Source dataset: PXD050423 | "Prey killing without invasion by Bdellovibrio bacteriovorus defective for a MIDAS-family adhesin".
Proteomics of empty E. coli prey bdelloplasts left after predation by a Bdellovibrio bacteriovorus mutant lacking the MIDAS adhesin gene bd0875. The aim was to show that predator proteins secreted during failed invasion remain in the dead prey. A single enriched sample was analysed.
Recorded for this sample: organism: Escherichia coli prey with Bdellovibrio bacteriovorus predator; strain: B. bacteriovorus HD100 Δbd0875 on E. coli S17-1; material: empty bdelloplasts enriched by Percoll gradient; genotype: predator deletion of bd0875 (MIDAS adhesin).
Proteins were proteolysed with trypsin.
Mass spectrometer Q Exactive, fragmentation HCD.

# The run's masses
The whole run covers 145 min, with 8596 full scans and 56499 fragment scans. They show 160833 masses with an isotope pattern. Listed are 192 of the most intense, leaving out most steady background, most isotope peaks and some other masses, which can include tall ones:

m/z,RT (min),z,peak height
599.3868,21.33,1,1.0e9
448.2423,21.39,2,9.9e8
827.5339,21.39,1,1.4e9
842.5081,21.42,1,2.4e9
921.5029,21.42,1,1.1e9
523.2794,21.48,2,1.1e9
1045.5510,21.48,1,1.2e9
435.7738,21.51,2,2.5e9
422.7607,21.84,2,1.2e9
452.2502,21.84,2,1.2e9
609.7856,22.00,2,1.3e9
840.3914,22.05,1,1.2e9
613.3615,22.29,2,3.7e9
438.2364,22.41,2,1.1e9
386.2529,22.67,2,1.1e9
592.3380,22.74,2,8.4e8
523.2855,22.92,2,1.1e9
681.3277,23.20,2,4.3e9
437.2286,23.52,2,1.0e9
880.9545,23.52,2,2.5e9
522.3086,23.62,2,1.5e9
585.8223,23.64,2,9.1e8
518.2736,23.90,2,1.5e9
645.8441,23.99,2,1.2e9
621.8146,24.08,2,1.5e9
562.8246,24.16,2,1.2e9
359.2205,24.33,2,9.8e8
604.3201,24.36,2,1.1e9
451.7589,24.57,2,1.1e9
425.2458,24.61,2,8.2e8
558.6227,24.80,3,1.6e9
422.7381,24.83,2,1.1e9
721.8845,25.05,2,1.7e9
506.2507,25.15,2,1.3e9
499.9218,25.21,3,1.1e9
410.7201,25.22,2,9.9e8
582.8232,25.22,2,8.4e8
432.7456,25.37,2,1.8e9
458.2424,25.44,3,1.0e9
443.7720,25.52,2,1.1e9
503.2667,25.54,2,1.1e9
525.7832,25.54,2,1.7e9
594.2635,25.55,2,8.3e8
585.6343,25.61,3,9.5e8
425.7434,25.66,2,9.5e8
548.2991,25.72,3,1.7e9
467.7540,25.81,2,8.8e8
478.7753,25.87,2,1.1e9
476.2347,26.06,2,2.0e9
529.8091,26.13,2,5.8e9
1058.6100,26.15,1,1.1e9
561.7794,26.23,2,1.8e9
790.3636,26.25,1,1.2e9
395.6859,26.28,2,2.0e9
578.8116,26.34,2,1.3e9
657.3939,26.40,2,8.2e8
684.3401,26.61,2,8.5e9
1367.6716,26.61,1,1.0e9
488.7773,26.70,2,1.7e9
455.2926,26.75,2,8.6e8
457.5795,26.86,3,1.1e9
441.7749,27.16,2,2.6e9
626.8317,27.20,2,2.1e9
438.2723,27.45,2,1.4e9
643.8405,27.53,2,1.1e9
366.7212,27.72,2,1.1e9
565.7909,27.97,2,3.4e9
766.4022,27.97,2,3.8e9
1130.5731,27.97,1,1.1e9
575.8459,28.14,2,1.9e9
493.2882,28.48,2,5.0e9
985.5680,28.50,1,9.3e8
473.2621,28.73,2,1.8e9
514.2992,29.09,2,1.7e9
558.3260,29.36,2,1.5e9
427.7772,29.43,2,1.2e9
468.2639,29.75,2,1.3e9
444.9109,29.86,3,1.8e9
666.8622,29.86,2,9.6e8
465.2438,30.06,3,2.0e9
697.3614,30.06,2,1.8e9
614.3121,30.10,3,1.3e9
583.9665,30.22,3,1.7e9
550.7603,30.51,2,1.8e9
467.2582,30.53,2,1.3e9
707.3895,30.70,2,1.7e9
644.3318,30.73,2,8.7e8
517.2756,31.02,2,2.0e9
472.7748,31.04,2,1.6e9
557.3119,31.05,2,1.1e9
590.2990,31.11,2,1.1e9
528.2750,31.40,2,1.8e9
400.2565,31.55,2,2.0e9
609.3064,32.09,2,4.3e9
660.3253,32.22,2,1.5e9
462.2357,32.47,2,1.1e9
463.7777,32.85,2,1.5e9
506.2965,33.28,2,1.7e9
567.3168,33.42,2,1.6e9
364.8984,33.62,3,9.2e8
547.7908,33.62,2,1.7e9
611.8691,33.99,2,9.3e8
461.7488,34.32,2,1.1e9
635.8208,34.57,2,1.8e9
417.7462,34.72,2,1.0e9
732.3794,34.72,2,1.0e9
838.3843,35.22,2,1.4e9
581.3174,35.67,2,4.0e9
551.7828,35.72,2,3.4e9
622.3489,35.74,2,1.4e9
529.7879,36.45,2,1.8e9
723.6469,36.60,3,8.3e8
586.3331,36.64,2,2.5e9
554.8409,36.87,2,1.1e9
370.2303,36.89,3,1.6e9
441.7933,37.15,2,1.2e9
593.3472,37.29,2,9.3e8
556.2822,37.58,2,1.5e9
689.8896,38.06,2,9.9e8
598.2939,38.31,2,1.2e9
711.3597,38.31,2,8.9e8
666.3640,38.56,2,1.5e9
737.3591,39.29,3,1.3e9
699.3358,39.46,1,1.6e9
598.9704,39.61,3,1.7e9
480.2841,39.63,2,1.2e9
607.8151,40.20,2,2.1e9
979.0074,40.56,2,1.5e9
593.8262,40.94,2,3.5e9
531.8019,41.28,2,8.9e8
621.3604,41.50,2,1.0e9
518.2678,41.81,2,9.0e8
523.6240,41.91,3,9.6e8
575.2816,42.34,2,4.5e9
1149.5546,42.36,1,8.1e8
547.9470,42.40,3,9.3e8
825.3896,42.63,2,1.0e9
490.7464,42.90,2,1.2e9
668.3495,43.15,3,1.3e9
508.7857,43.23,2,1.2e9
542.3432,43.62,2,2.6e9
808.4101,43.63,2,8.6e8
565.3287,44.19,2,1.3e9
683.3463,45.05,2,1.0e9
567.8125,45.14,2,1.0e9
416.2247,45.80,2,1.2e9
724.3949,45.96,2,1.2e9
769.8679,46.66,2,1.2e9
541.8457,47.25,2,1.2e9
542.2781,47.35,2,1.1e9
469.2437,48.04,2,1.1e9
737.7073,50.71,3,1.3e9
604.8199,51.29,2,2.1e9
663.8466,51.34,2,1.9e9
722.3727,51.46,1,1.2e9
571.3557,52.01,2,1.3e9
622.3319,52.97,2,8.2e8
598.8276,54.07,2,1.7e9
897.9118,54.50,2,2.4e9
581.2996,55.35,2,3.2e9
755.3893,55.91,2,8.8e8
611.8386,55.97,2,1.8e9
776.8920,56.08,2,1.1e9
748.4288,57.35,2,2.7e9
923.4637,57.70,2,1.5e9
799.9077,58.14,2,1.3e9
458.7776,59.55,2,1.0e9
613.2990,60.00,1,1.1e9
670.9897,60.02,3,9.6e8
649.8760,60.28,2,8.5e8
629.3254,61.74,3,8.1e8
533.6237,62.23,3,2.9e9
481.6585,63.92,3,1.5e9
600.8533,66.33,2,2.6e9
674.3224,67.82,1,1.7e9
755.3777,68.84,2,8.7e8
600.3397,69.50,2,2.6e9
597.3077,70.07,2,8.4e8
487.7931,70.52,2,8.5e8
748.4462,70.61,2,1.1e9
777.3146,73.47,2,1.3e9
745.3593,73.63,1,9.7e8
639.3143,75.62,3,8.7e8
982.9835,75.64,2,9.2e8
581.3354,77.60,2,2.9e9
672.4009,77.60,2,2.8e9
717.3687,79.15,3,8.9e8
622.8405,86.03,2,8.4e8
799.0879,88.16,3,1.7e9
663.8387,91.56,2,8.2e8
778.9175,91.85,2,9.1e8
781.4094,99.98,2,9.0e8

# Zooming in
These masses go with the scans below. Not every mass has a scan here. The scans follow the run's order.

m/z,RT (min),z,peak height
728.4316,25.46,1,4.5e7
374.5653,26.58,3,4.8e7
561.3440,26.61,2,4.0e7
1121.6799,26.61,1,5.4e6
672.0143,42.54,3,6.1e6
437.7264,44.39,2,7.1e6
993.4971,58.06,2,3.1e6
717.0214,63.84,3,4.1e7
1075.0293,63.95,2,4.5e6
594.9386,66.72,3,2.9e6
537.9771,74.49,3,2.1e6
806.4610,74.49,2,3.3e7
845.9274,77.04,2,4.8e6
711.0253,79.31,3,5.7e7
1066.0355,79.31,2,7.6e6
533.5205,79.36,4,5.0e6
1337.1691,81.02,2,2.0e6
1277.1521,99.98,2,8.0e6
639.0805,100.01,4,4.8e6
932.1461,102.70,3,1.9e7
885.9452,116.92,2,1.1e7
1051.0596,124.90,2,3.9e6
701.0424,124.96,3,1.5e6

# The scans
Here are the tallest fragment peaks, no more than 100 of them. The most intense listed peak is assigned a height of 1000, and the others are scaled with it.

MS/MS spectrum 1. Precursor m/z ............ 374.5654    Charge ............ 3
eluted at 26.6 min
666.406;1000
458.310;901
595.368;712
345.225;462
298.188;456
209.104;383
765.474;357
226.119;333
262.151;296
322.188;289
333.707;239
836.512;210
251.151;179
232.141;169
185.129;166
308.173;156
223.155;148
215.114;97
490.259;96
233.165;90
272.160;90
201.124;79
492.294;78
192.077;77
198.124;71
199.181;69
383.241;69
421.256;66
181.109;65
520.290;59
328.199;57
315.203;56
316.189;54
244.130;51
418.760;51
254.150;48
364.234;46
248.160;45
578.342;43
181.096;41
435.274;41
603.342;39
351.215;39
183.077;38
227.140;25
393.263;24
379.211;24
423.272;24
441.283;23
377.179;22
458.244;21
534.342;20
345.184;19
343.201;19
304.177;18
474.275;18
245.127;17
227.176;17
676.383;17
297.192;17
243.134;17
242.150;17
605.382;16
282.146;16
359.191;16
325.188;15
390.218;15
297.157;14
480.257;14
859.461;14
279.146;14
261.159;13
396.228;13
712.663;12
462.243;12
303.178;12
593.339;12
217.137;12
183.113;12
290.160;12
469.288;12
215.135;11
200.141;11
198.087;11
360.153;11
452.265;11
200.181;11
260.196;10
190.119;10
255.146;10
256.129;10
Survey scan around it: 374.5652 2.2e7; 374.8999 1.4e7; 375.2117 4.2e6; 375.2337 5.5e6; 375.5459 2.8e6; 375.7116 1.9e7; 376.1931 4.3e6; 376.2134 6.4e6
Possible identities:
1. LATAVAHLIGR (prob. 99%)
Interpreted peaks:
232.141: y2
345.225: y3
458.310: y4
595.368: y5
298.188: y5++
666.406: y6
333.707: y6++
765.474: y7
383.241: y7++
836.512: y8
418.760: y8++
469.288: y9++
185.129: b2
215.114: y2-NH3
328.199: y3-NH3
441.283: y4-NH3
578.342: y5-NH3
181.109: int. AH-CO
199.181: int. LI-CO
209.104: int. AH
223.155: int. HL-CO
226.119: int. ATA-H2O
227.176: int. LI
242.150: int. AVA
244.130: int. ATA
251.151: int. HL
254.150: int. TAV-H2O
272.160: int. TAV
308.173: int. VAH
322.188: int. AHL
343.201: int. ATAV
364.234: int. HLI
379.211: int. AVAH
421.256: int. VAHL
435.274: int. AHLI
200.181: int. LI-CO M+1

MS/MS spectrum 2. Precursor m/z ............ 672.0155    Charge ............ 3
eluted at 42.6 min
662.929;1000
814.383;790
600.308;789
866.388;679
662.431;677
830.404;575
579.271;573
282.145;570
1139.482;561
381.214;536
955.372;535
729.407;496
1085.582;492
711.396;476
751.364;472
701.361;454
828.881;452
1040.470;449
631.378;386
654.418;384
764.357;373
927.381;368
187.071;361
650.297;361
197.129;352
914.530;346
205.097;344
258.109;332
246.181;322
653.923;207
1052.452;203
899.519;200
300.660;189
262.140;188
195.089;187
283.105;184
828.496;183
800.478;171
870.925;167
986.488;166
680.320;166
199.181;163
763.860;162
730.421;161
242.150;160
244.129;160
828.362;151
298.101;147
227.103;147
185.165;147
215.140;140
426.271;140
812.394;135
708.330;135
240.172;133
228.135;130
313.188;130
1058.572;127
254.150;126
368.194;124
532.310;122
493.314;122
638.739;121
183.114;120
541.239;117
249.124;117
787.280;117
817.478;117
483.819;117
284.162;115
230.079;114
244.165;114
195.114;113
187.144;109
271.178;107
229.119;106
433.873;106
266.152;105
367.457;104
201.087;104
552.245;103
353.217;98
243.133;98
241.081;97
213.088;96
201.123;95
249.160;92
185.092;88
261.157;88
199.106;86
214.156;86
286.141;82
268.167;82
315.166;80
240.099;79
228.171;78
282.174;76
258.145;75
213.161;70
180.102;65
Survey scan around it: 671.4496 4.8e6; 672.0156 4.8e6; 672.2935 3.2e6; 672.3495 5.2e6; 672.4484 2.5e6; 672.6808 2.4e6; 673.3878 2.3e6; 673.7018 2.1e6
Possible identities:
1. RLNMLTVAEGVETPEQAR (prob. 90%)
Interpreted peaks:
600.308: y5
300.660: y5++
701.361: y6
830.404: y7
986.488: y9
258.145: b4++
729.407: b6
899.519: b8
1085.582: b10
812.394: y7-H2O
711.396: b6-H2O

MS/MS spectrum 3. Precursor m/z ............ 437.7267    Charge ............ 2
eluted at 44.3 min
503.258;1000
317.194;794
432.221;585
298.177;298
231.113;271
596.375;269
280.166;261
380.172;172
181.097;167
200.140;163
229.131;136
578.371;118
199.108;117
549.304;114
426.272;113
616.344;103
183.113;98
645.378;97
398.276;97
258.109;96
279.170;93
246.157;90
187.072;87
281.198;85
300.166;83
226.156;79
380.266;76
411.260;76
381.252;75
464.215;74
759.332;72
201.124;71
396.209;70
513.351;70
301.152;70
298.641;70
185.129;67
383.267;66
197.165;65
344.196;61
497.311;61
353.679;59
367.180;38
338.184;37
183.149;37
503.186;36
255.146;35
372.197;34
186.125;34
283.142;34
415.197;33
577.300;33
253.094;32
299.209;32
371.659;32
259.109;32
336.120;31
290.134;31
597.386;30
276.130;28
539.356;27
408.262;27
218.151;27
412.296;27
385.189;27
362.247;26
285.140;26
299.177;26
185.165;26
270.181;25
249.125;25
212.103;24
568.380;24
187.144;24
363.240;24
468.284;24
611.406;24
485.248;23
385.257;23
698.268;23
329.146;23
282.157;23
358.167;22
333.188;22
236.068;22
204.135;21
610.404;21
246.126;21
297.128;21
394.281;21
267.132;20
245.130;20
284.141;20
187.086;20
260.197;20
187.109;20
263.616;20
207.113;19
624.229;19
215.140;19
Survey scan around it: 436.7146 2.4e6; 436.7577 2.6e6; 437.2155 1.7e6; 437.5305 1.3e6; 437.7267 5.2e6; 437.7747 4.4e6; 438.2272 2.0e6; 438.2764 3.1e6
Possible identities:
1. (pyro)-QFIADAAR (prob. 99%)
Interpreted peaks:
246.157: y2
317.194: y3
432.221: y4
503.258: y5
616.344: y6
259.109: b2
372.197: b3
229.131: y2-NH3
300.166: y3-NH3
415.197: y4-NH3
485.248: y5-H2O
231.113: a2
344.196: a3
258.109: int. ADA
329.146: int. ADAA

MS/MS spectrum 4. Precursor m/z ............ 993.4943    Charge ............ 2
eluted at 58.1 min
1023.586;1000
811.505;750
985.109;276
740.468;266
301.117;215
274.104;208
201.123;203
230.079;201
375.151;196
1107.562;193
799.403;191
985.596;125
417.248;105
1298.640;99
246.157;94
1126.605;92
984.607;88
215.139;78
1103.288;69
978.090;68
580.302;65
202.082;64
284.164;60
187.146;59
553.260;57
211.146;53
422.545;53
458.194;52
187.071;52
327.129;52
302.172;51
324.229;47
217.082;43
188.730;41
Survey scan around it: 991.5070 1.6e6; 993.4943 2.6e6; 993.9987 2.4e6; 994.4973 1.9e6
Possible identities:
1. VTTGDTLC(cam)DPDAPIILER (prob. 90%)
Interpreted peaks:
417.248: y3
740.468: y6
811.505: y7
1023.586: y9
1298.640: y11
201.123: b2
302.172: b3
284.164: b3-H2O
187.071: int. DA
187.146: int. TL-CO
211.146: int. PI
215.139: int. TL
217.082: int. DT
274.104: int. TGD
324.229: int. PII
375.151: int. TTGD

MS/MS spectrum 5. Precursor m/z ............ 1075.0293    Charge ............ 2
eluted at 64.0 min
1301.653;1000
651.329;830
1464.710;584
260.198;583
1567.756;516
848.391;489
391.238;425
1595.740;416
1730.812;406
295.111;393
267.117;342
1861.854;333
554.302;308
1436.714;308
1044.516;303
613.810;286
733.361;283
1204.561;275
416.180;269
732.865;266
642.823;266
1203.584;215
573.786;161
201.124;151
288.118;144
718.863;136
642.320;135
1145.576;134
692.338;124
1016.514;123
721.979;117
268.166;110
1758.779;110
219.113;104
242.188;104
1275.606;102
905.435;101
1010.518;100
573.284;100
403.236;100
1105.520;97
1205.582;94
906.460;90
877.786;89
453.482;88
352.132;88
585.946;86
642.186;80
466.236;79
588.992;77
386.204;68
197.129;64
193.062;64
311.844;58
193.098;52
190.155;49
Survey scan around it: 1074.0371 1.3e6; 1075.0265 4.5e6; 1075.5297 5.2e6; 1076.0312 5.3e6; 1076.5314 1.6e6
Possible identities:
1. TGEQFERPVTVGYMYMLK (prob. 99%)
Interpreted peaks:
260.198: y2
391.238: y3
554.302: y4
905.435: y7
288.118: b3
416.180: b4
848.391: b7
1044.516: b9
1145.576: b10
573.284: b10++
1301.653: b12
651.329: b12++
1464.710: b13
732.865: b13++
1595.740: b14
242.188: y2-H2O
613.810: b11-H2O++
642.320: b12-H2O++
642.823: b12-NH3++
1016.514: a9
1436.714: a13
1567.756: a14
197.129: int. PV
201.124: int. VT
267.117: int. YM-CO
295.111: int. YM
352.132: int. GYM
733.361: b13++ M+1

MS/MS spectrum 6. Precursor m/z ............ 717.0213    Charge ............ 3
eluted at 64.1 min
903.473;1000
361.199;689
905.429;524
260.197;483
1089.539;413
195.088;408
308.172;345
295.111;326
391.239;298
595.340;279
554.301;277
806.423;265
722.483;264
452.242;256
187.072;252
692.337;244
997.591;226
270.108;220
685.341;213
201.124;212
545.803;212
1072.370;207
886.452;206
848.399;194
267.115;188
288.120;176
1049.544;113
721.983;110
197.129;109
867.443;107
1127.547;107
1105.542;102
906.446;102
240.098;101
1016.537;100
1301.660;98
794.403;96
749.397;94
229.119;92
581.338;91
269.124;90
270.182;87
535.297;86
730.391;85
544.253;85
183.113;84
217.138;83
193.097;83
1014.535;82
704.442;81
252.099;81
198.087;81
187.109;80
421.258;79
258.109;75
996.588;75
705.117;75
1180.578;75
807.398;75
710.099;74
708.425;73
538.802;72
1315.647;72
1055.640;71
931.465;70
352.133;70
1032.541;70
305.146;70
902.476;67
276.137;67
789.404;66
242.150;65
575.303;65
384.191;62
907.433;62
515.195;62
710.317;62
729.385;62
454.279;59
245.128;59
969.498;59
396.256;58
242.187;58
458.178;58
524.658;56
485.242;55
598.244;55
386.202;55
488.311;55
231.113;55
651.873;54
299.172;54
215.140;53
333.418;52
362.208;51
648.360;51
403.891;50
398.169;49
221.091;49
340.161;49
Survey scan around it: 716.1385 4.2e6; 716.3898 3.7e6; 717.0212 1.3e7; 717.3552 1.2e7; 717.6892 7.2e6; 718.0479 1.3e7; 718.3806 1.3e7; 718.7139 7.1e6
Same neutral mass as scan 5, at another charge and at about the same time. Shared peaks include scan 5's b3, b7, b12, y2, y3, y4 and y7.
Possible identities:
1. TGEQFERPVTVGYMYMLK (prob. 99%)
Interpreted peaks:
260.197: y2
391.239: y3
554.301: y4
685.341: y5
905.429: y7
1105.542: y9
729.385: y12++
867.443: y14++
931.465: y15++
288.120: b3
848.399: b7
1301.660: b12
242.187: y2-H2O
270.108: b3-H2O
398.169: b4-H2O
1127.547: b10-H2O
352.133: int. GYM
454.279: int. RPVT
458.178: int. YMY
515.195: int. GYMY

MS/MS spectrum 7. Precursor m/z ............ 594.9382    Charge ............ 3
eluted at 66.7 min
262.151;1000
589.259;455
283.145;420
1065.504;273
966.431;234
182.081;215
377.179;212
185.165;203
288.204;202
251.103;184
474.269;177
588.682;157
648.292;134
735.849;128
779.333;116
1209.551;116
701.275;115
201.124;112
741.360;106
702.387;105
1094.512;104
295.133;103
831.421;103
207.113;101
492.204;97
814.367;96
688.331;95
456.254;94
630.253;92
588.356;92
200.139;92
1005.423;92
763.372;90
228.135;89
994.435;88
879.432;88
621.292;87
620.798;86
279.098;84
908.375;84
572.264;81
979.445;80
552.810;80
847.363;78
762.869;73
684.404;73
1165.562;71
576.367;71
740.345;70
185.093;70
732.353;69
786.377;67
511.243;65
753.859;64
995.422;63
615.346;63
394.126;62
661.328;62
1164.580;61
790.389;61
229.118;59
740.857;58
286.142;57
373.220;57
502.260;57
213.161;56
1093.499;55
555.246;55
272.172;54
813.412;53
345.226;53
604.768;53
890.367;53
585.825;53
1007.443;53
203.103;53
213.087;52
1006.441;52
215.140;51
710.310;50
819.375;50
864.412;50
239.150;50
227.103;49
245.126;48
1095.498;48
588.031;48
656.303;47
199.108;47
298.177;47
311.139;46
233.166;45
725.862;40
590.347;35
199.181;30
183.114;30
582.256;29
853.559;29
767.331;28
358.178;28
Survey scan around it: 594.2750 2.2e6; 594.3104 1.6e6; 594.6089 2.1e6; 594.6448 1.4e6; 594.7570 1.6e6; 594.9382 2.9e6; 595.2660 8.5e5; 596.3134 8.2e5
Possible identities:
1. NLELC(cam)FPEMSEQER with an M+1 precursor (prob. 55%)
2. anything else (prob. 45%)
Interpreted peaks:
648.292: y5
779.333: y6
908.375: y7
1005.423: y8
228.135: b2
890.367: y7-H2O
200.139: a2

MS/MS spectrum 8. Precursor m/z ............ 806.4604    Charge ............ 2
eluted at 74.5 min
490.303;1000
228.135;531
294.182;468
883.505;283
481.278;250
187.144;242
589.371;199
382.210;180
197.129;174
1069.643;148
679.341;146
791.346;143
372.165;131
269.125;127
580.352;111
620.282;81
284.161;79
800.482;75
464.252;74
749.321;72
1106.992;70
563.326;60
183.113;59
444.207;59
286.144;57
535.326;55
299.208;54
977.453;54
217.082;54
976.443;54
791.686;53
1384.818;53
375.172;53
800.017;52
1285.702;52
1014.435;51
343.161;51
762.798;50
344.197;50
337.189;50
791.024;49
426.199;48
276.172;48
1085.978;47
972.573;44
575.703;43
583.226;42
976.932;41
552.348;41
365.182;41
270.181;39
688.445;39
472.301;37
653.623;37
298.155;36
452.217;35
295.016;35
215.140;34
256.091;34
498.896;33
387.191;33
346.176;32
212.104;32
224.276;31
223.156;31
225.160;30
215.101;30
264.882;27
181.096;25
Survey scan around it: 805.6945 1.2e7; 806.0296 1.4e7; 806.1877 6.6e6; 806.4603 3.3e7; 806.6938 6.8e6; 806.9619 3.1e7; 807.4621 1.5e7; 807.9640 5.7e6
Possible identities:
1. GVAVDTPNGLVVPVFK (prob. 99%)
Interpreted peaks:
294.182: y2
490.303: y4
589.371: y5
688.445: y6
1069.643: y10
535.326: y10++
228.135: b3
276.172: y2-H2O
269.125: int. PNG
270.181: int. VAV
344.197: int. PVF
382.210: int. PNGL
387.191: int. AVDT
481.278: int. PNGLV

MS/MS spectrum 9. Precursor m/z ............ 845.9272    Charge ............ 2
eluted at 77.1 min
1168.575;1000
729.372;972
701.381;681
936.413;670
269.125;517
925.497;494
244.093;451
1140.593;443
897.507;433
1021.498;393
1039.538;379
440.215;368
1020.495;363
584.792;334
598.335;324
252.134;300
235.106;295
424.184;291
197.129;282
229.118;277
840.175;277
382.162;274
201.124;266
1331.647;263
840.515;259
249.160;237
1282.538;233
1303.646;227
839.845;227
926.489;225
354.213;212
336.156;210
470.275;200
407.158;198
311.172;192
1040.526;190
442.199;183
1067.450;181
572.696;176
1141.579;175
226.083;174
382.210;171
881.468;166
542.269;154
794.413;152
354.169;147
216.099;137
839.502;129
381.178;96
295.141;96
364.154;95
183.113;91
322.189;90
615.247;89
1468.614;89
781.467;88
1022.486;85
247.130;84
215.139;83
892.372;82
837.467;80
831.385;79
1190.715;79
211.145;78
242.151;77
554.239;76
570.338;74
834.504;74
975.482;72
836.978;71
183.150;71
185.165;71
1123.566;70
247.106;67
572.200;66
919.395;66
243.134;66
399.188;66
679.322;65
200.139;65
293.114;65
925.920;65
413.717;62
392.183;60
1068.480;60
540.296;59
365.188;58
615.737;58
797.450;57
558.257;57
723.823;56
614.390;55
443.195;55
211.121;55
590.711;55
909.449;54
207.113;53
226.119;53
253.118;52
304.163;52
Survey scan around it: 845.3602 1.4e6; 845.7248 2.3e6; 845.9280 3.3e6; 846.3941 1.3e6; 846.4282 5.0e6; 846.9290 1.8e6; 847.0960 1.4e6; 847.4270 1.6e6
Possible identities:
1. ARLEQMPVNEYLDL (prob. 99%)
Interpreted peaks:
247.130: y2
470.275: b4
598.335: b5
729.372: b6
413.717: b7++
925.497: b8
1039.538: b9
1168.575: b10
584.792: b10++
1331.647: b11
229.118: y2-H2O
211.121: b2-NH3
570.338: a5
701.381: a6
897.507: a8
1140.593: a10
1303.646: a11
311.172: int. PVN
392.183: int. YLD
407.158: int. NEY
440.215: int. PVNE

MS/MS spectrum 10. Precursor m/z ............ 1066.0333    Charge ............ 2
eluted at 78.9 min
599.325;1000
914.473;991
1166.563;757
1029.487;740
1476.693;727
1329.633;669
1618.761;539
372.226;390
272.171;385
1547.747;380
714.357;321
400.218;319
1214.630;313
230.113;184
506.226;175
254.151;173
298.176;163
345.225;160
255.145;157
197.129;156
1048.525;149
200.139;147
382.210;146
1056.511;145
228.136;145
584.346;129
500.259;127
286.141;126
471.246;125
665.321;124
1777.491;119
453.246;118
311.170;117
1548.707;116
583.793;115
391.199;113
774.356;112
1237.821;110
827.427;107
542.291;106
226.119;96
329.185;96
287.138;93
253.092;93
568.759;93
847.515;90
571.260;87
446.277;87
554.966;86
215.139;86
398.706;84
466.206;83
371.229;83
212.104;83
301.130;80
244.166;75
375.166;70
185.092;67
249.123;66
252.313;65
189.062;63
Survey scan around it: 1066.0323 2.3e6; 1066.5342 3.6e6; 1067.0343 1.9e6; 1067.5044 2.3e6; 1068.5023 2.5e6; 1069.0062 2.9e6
Possible identities:
1. GITGALAAFYHDSLDVNNPR (prob. 99%)
Interpreted peaks:
272.171: y2
500.259: y4
599.325: y5
714.357: y6
827.427: y7
914.473: y8
1029.487: y9
1166.563: y10
1329.633: y11
665.321: y11++
1476.693: y12
1547.747: y13
774.356: y13++
1618.761: y14
329.185: b4
400.218: b5
584.346: b7
255.145: y2-NH3
254.151: b3-H2O
311.170: b4-H2O
382.210: b5-H2O
244.166: a3
372.226: a5
197.129: int. IT-H2O
212.104: int. NP
215.139: int. IT
230.113: int. TGA
253.092: int. HD
301.130: int. YH

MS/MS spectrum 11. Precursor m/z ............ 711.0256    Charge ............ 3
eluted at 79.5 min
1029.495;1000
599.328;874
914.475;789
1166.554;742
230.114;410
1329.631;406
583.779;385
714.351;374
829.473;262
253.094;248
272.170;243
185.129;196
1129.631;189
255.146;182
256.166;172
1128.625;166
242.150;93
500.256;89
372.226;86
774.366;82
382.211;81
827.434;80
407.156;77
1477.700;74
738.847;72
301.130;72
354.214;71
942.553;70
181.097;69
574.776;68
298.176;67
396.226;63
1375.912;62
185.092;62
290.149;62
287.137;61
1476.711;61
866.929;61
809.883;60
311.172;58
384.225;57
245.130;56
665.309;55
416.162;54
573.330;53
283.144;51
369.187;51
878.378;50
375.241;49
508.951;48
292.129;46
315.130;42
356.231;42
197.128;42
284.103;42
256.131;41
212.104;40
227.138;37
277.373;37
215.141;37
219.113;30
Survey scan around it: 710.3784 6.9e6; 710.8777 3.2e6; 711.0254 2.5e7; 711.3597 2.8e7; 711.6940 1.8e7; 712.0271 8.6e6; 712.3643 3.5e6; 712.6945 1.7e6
Same neutral mass as scan 10, at another charge. The peaks in common include scan 10's y6, y7, y8, y9, y10, y11, y11++ and y13++.
Possible identities:
1. GITGALAAFYHDSLDVNNPR (prob. 99%)
Interpreted peaks:
272.170: y2
500.256: y4
599.328: y5
714.351: y6
827.434: y7
914.475: y8
1029.495: y9
1166.554: y10
583.779: y10++
1329.631: y11
665.309: y11++
738.847: y12++
774.366: y13++
809.883: y14++
255.146: y2-NH3
369.187: y3-NH3
574.776: y10-H2O++
311.172: b4-H2O
382.211: b5-H2O
185.129: int. AL
197.128: int. IT-H2O
212.104: int. NP
215.141: int. IT
219.113: int. AF
230.114: int. TGA
242.150: int. GAL
253.094: int. HD
256.166: int. ALA
290.149: int. AAF
301.130: int. YH

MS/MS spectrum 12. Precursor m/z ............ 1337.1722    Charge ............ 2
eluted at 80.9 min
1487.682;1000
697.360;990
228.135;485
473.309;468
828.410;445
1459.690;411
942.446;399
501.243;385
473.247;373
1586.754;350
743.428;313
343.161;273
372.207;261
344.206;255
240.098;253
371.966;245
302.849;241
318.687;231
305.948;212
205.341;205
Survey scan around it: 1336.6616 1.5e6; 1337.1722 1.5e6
Possible identities:
1. TNREPVMNLSESEVQEQLDNLVK with an M+1 precursor (prob. 90%)
Interpreted peaks:
473.309: y4
501.243: b4
697.360: b6
828.410: b7
942.446: b8
1487.682: b13
1586.754: b14
344.206: a3
473.247: a4
1459.690: a13
228.135: int. NL
343.161: int. LDN

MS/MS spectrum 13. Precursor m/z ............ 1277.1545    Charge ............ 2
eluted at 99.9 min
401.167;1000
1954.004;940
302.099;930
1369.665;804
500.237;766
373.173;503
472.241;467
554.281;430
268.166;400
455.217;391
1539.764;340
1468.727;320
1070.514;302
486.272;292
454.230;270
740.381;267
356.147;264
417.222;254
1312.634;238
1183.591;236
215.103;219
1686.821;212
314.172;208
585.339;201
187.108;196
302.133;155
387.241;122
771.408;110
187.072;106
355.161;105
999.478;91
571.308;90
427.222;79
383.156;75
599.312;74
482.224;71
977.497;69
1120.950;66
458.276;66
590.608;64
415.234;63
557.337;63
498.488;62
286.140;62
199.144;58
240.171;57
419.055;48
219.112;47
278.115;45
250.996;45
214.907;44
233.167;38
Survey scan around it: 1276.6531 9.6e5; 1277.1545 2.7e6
Possible identities:
1. GEDVVVPGLFAVGEIAC(cam)VSVHGANR with an M+1 precursor (prob. 99%)
Interpreted peaks:
417.222: y4
554.281: y5
740.381: y7
999.478: y9
1070.514: y10
1183.591: y11
1312.634: y12
1369.665: y13
1468.727: y14
1539.764: y15
1686.821: y16
1954.004: y19
977.497: y19++
187.072: b2
302.099: b3
401.167: b4
500.237: b5
599.312: b6
383.156: b4-H2O
482.224: b5-H2O
373.173: a4
472.241: a5
571.308: a6
187.108: int. VS
199.144: int. VV
215.103: int. DV
219.112: int. FA
268.166: int. PGL
286.140: int. VGE
314.172: int. DVV
415.234: int. PGLF
486.272: int. PGLFA
585.339: int. PGLFAV

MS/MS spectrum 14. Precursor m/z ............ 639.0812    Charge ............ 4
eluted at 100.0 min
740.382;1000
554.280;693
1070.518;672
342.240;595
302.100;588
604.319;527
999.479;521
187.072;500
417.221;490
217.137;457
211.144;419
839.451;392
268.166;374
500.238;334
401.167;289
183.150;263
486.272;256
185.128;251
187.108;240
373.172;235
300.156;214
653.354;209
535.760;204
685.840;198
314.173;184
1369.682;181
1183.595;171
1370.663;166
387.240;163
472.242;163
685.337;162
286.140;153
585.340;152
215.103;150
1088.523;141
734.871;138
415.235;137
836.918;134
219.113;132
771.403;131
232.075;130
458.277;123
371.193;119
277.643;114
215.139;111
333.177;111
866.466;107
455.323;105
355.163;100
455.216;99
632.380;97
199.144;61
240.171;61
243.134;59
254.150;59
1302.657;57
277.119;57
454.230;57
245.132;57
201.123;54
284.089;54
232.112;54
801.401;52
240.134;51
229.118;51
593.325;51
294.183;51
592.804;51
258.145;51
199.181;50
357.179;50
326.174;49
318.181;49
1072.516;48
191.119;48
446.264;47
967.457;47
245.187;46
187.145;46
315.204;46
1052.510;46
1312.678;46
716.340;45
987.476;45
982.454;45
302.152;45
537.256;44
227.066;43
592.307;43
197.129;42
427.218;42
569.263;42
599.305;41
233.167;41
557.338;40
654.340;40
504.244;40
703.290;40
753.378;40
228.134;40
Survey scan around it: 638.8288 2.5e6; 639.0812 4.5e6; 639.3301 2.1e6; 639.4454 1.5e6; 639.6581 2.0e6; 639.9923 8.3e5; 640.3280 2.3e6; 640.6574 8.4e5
Possible identities:
1. GEDVVVPGLFAVGEIAC(cam)VSVHGANR with an M+1 precursor (prob. 99%)
Interpreted peaks:
417.221: y4
554.280: y5
277.643: y5++
653.354: y6
740.382: y7
839.451: y8
999.479: y9
1070.518: y10
535.760: y10++
1183.595: y11
592.307: y11++
685.337: y13++
734.871: y14++
187.072: b2
302.100: b3
401.167: b4
500.238: b5
599.305: b6
753.378: b8
866.466: b9
537.256: y5-NH3
982.454: y9-NH3
1052.510: y10-H2O
284.089: b3-H2O
373.172: a4
472.242: a5
185.128: int. IA
187.108: int. VS
191.119: int. FA-CO
197.129: int. VP
199.144: int. VV
215.103: int. DV
215.139: int. EI-CO
219.113: int. FA
228.134: int. AVG
232.075: int. AC(cam)
243.134: int. EI
254.150: int. VPG
268.166: int. PGL
286.140: int. VGE
300.156: int. GEI
314.173: int. DVV
318.181: int. GLF
357.179: int. AVGE
371.193: int. GEIA
415.235: int. PGLF
486.272: int. PGLFA
585.340: int. PGLFAV
592.804: y11++ M+1
685.840: y13++ M+1

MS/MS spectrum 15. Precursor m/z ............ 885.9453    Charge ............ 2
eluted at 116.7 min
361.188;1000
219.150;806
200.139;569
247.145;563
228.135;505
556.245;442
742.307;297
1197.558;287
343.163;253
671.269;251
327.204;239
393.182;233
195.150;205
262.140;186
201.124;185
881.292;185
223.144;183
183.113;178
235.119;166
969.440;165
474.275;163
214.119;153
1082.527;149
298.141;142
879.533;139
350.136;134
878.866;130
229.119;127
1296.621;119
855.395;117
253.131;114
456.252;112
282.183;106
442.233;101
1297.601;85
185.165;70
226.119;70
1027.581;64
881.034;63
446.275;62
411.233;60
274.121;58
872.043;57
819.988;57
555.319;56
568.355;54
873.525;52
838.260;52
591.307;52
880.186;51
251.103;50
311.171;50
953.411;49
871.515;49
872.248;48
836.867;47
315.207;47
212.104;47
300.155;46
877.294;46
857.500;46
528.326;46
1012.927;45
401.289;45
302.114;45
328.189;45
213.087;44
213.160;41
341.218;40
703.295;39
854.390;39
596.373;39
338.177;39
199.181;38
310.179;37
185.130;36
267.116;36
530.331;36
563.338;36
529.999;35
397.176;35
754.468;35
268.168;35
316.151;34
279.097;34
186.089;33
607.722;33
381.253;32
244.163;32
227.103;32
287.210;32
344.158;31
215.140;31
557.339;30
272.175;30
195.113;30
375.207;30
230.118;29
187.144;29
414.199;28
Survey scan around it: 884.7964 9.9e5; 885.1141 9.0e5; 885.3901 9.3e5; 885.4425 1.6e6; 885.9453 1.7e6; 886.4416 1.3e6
Possible identities:
1. FVNLVDLNIADYMDK with an M+1 precursor (prob. 90%)
Interpreted peaks:
262.140: y2
393.182: y3
556.245: y4
671.269: y5
742.307: y6
855.395: y7
969.440: y8
1082.527: y9
1197.558: y10
1296.621: y11
247.145: b2
361.188: b3
474.275: b4
344.158: b3-NH3
219.150: a2
446.275: a4
185.130: int. IA
185.165: int. LV-CO
200.139: int. NL-CO
201.124: int. DL-CO
213.160: int. LV
214.119: int. VN
228.135: int. NL
229.119: int. DL
251.103: int. DY-CO
279.097: int. DY
300.155: int. IAD
327.204: int. VNL
328.189: int. LVD
341.218: int. LNI
343.163: int. DLN
350.136: int. ADY
414.199: int. NIAD
442.233: int. NLVD

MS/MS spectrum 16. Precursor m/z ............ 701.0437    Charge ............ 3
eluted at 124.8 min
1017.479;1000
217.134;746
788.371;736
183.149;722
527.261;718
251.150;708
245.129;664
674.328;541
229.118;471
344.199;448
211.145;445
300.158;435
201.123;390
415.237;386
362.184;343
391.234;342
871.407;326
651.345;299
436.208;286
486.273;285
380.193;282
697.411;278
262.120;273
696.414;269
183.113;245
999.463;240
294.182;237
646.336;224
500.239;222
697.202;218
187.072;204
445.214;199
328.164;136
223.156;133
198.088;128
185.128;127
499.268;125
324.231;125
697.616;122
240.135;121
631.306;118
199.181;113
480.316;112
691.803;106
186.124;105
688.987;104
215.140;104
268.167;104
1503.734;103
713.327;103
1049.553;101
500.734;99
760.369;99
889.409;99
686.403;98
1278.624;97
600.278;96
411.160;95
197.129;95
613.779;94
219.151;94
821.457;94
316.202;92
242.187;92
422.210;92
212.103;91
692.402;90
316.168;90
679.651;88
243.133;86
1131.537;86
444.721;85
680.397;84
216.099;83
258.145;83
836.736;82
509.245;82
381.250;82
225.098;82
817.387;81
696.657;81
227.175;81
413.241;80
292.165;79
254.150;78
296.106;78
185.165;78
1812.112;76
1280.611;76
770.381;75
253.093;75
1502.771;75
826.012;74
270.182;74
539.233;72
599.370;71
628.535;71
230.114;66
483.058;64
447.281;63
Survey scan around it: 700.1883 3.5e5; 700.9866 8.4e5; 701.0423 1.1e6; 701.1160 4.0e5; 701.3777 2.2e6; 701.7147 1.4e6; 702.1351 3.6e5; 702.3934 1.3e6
Possible identities:
1. HLEFFNTQPFVAAPILGVT (prob. 99%)
Interpreted peaks:
599.370: y6
251.150: b2
380.193: b3
527.261: b4
674.328: b5
788.371: b6
889.409: b7
445.214: b7++
1017.479: b8
509.245: b8++
631.306: b10++
201.123: y2-H2O
258.145: y3-H2O
362.184: b3-H2O
871.407: b7-H2O
436.208: b7-H2O++
999.463: b8-H2O
500.239: b8-H2O++
500.734: b8-NH3++
223.156: a2
499.268: a4
646.336: a5
240.135: int. AAP
270.182: int. LGV
324.231: int. PIL
344.199: int. PFV
381.250: int. PILG
415.237: int. PFVA
480.316: int. PILGV
486.273: int. PFVAA

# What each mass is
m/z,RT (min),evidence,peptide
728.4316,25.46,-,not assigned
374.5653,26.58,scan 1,LATAVAHLIGR
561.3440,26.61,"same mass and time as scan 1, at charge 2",LATAVAHLIGR
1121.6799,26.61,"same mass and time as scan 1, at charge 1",LATAVAHLIGR
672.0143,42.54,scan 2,RLNMLTVAEGVETPEQAR
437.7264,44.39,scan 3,(pyro)-QFIADAAR
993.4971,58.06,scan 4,VTTGDTLC(cam)DPDAPIILER
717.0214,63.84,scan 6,TGEQFERPVTVGYMYMLK
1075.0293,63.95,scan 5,TGEQFERPVTVGYMYMLK
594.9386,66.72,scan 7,NLELC(cam)FPEMSEQER with an M+1 precursor (uncertain)
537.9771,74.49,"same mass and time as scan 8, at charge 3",GVAVDTPNGLVVPVFK
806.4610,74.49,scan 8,GVAVDTPNGLVVPVFK
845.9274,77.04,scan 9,ARLEQMPVNEYLDL
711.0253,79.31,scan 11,GITGALAAFYHDSLDVNNPR
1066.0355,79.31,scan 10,GITGALAAFYHDSLDVNNPR
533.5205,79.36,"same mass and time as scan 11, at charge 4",GITGALAAFYHDSLDVNNPR
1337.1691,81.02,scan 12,TNREPVMNLSESEVQEQLDNLVK with an M+1 precursor
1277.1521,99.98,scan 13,GEDVVVPGLFAVGEIAC(cam)VSVHGANR with an M+1 precursor
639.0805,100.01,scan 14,GEDVVVPGLFAVGEIAC(cam)VSVHGANR with an M+1 precursor
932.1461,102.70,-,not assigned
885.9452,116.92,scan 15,FVNLVDLNIADYMDK with an M+1 precursor
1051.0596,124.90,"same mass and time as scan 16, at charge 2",HLEFFNTQPFVAAPILGVT
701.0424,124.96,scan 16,HLEFFNTQPFVAAPILGVT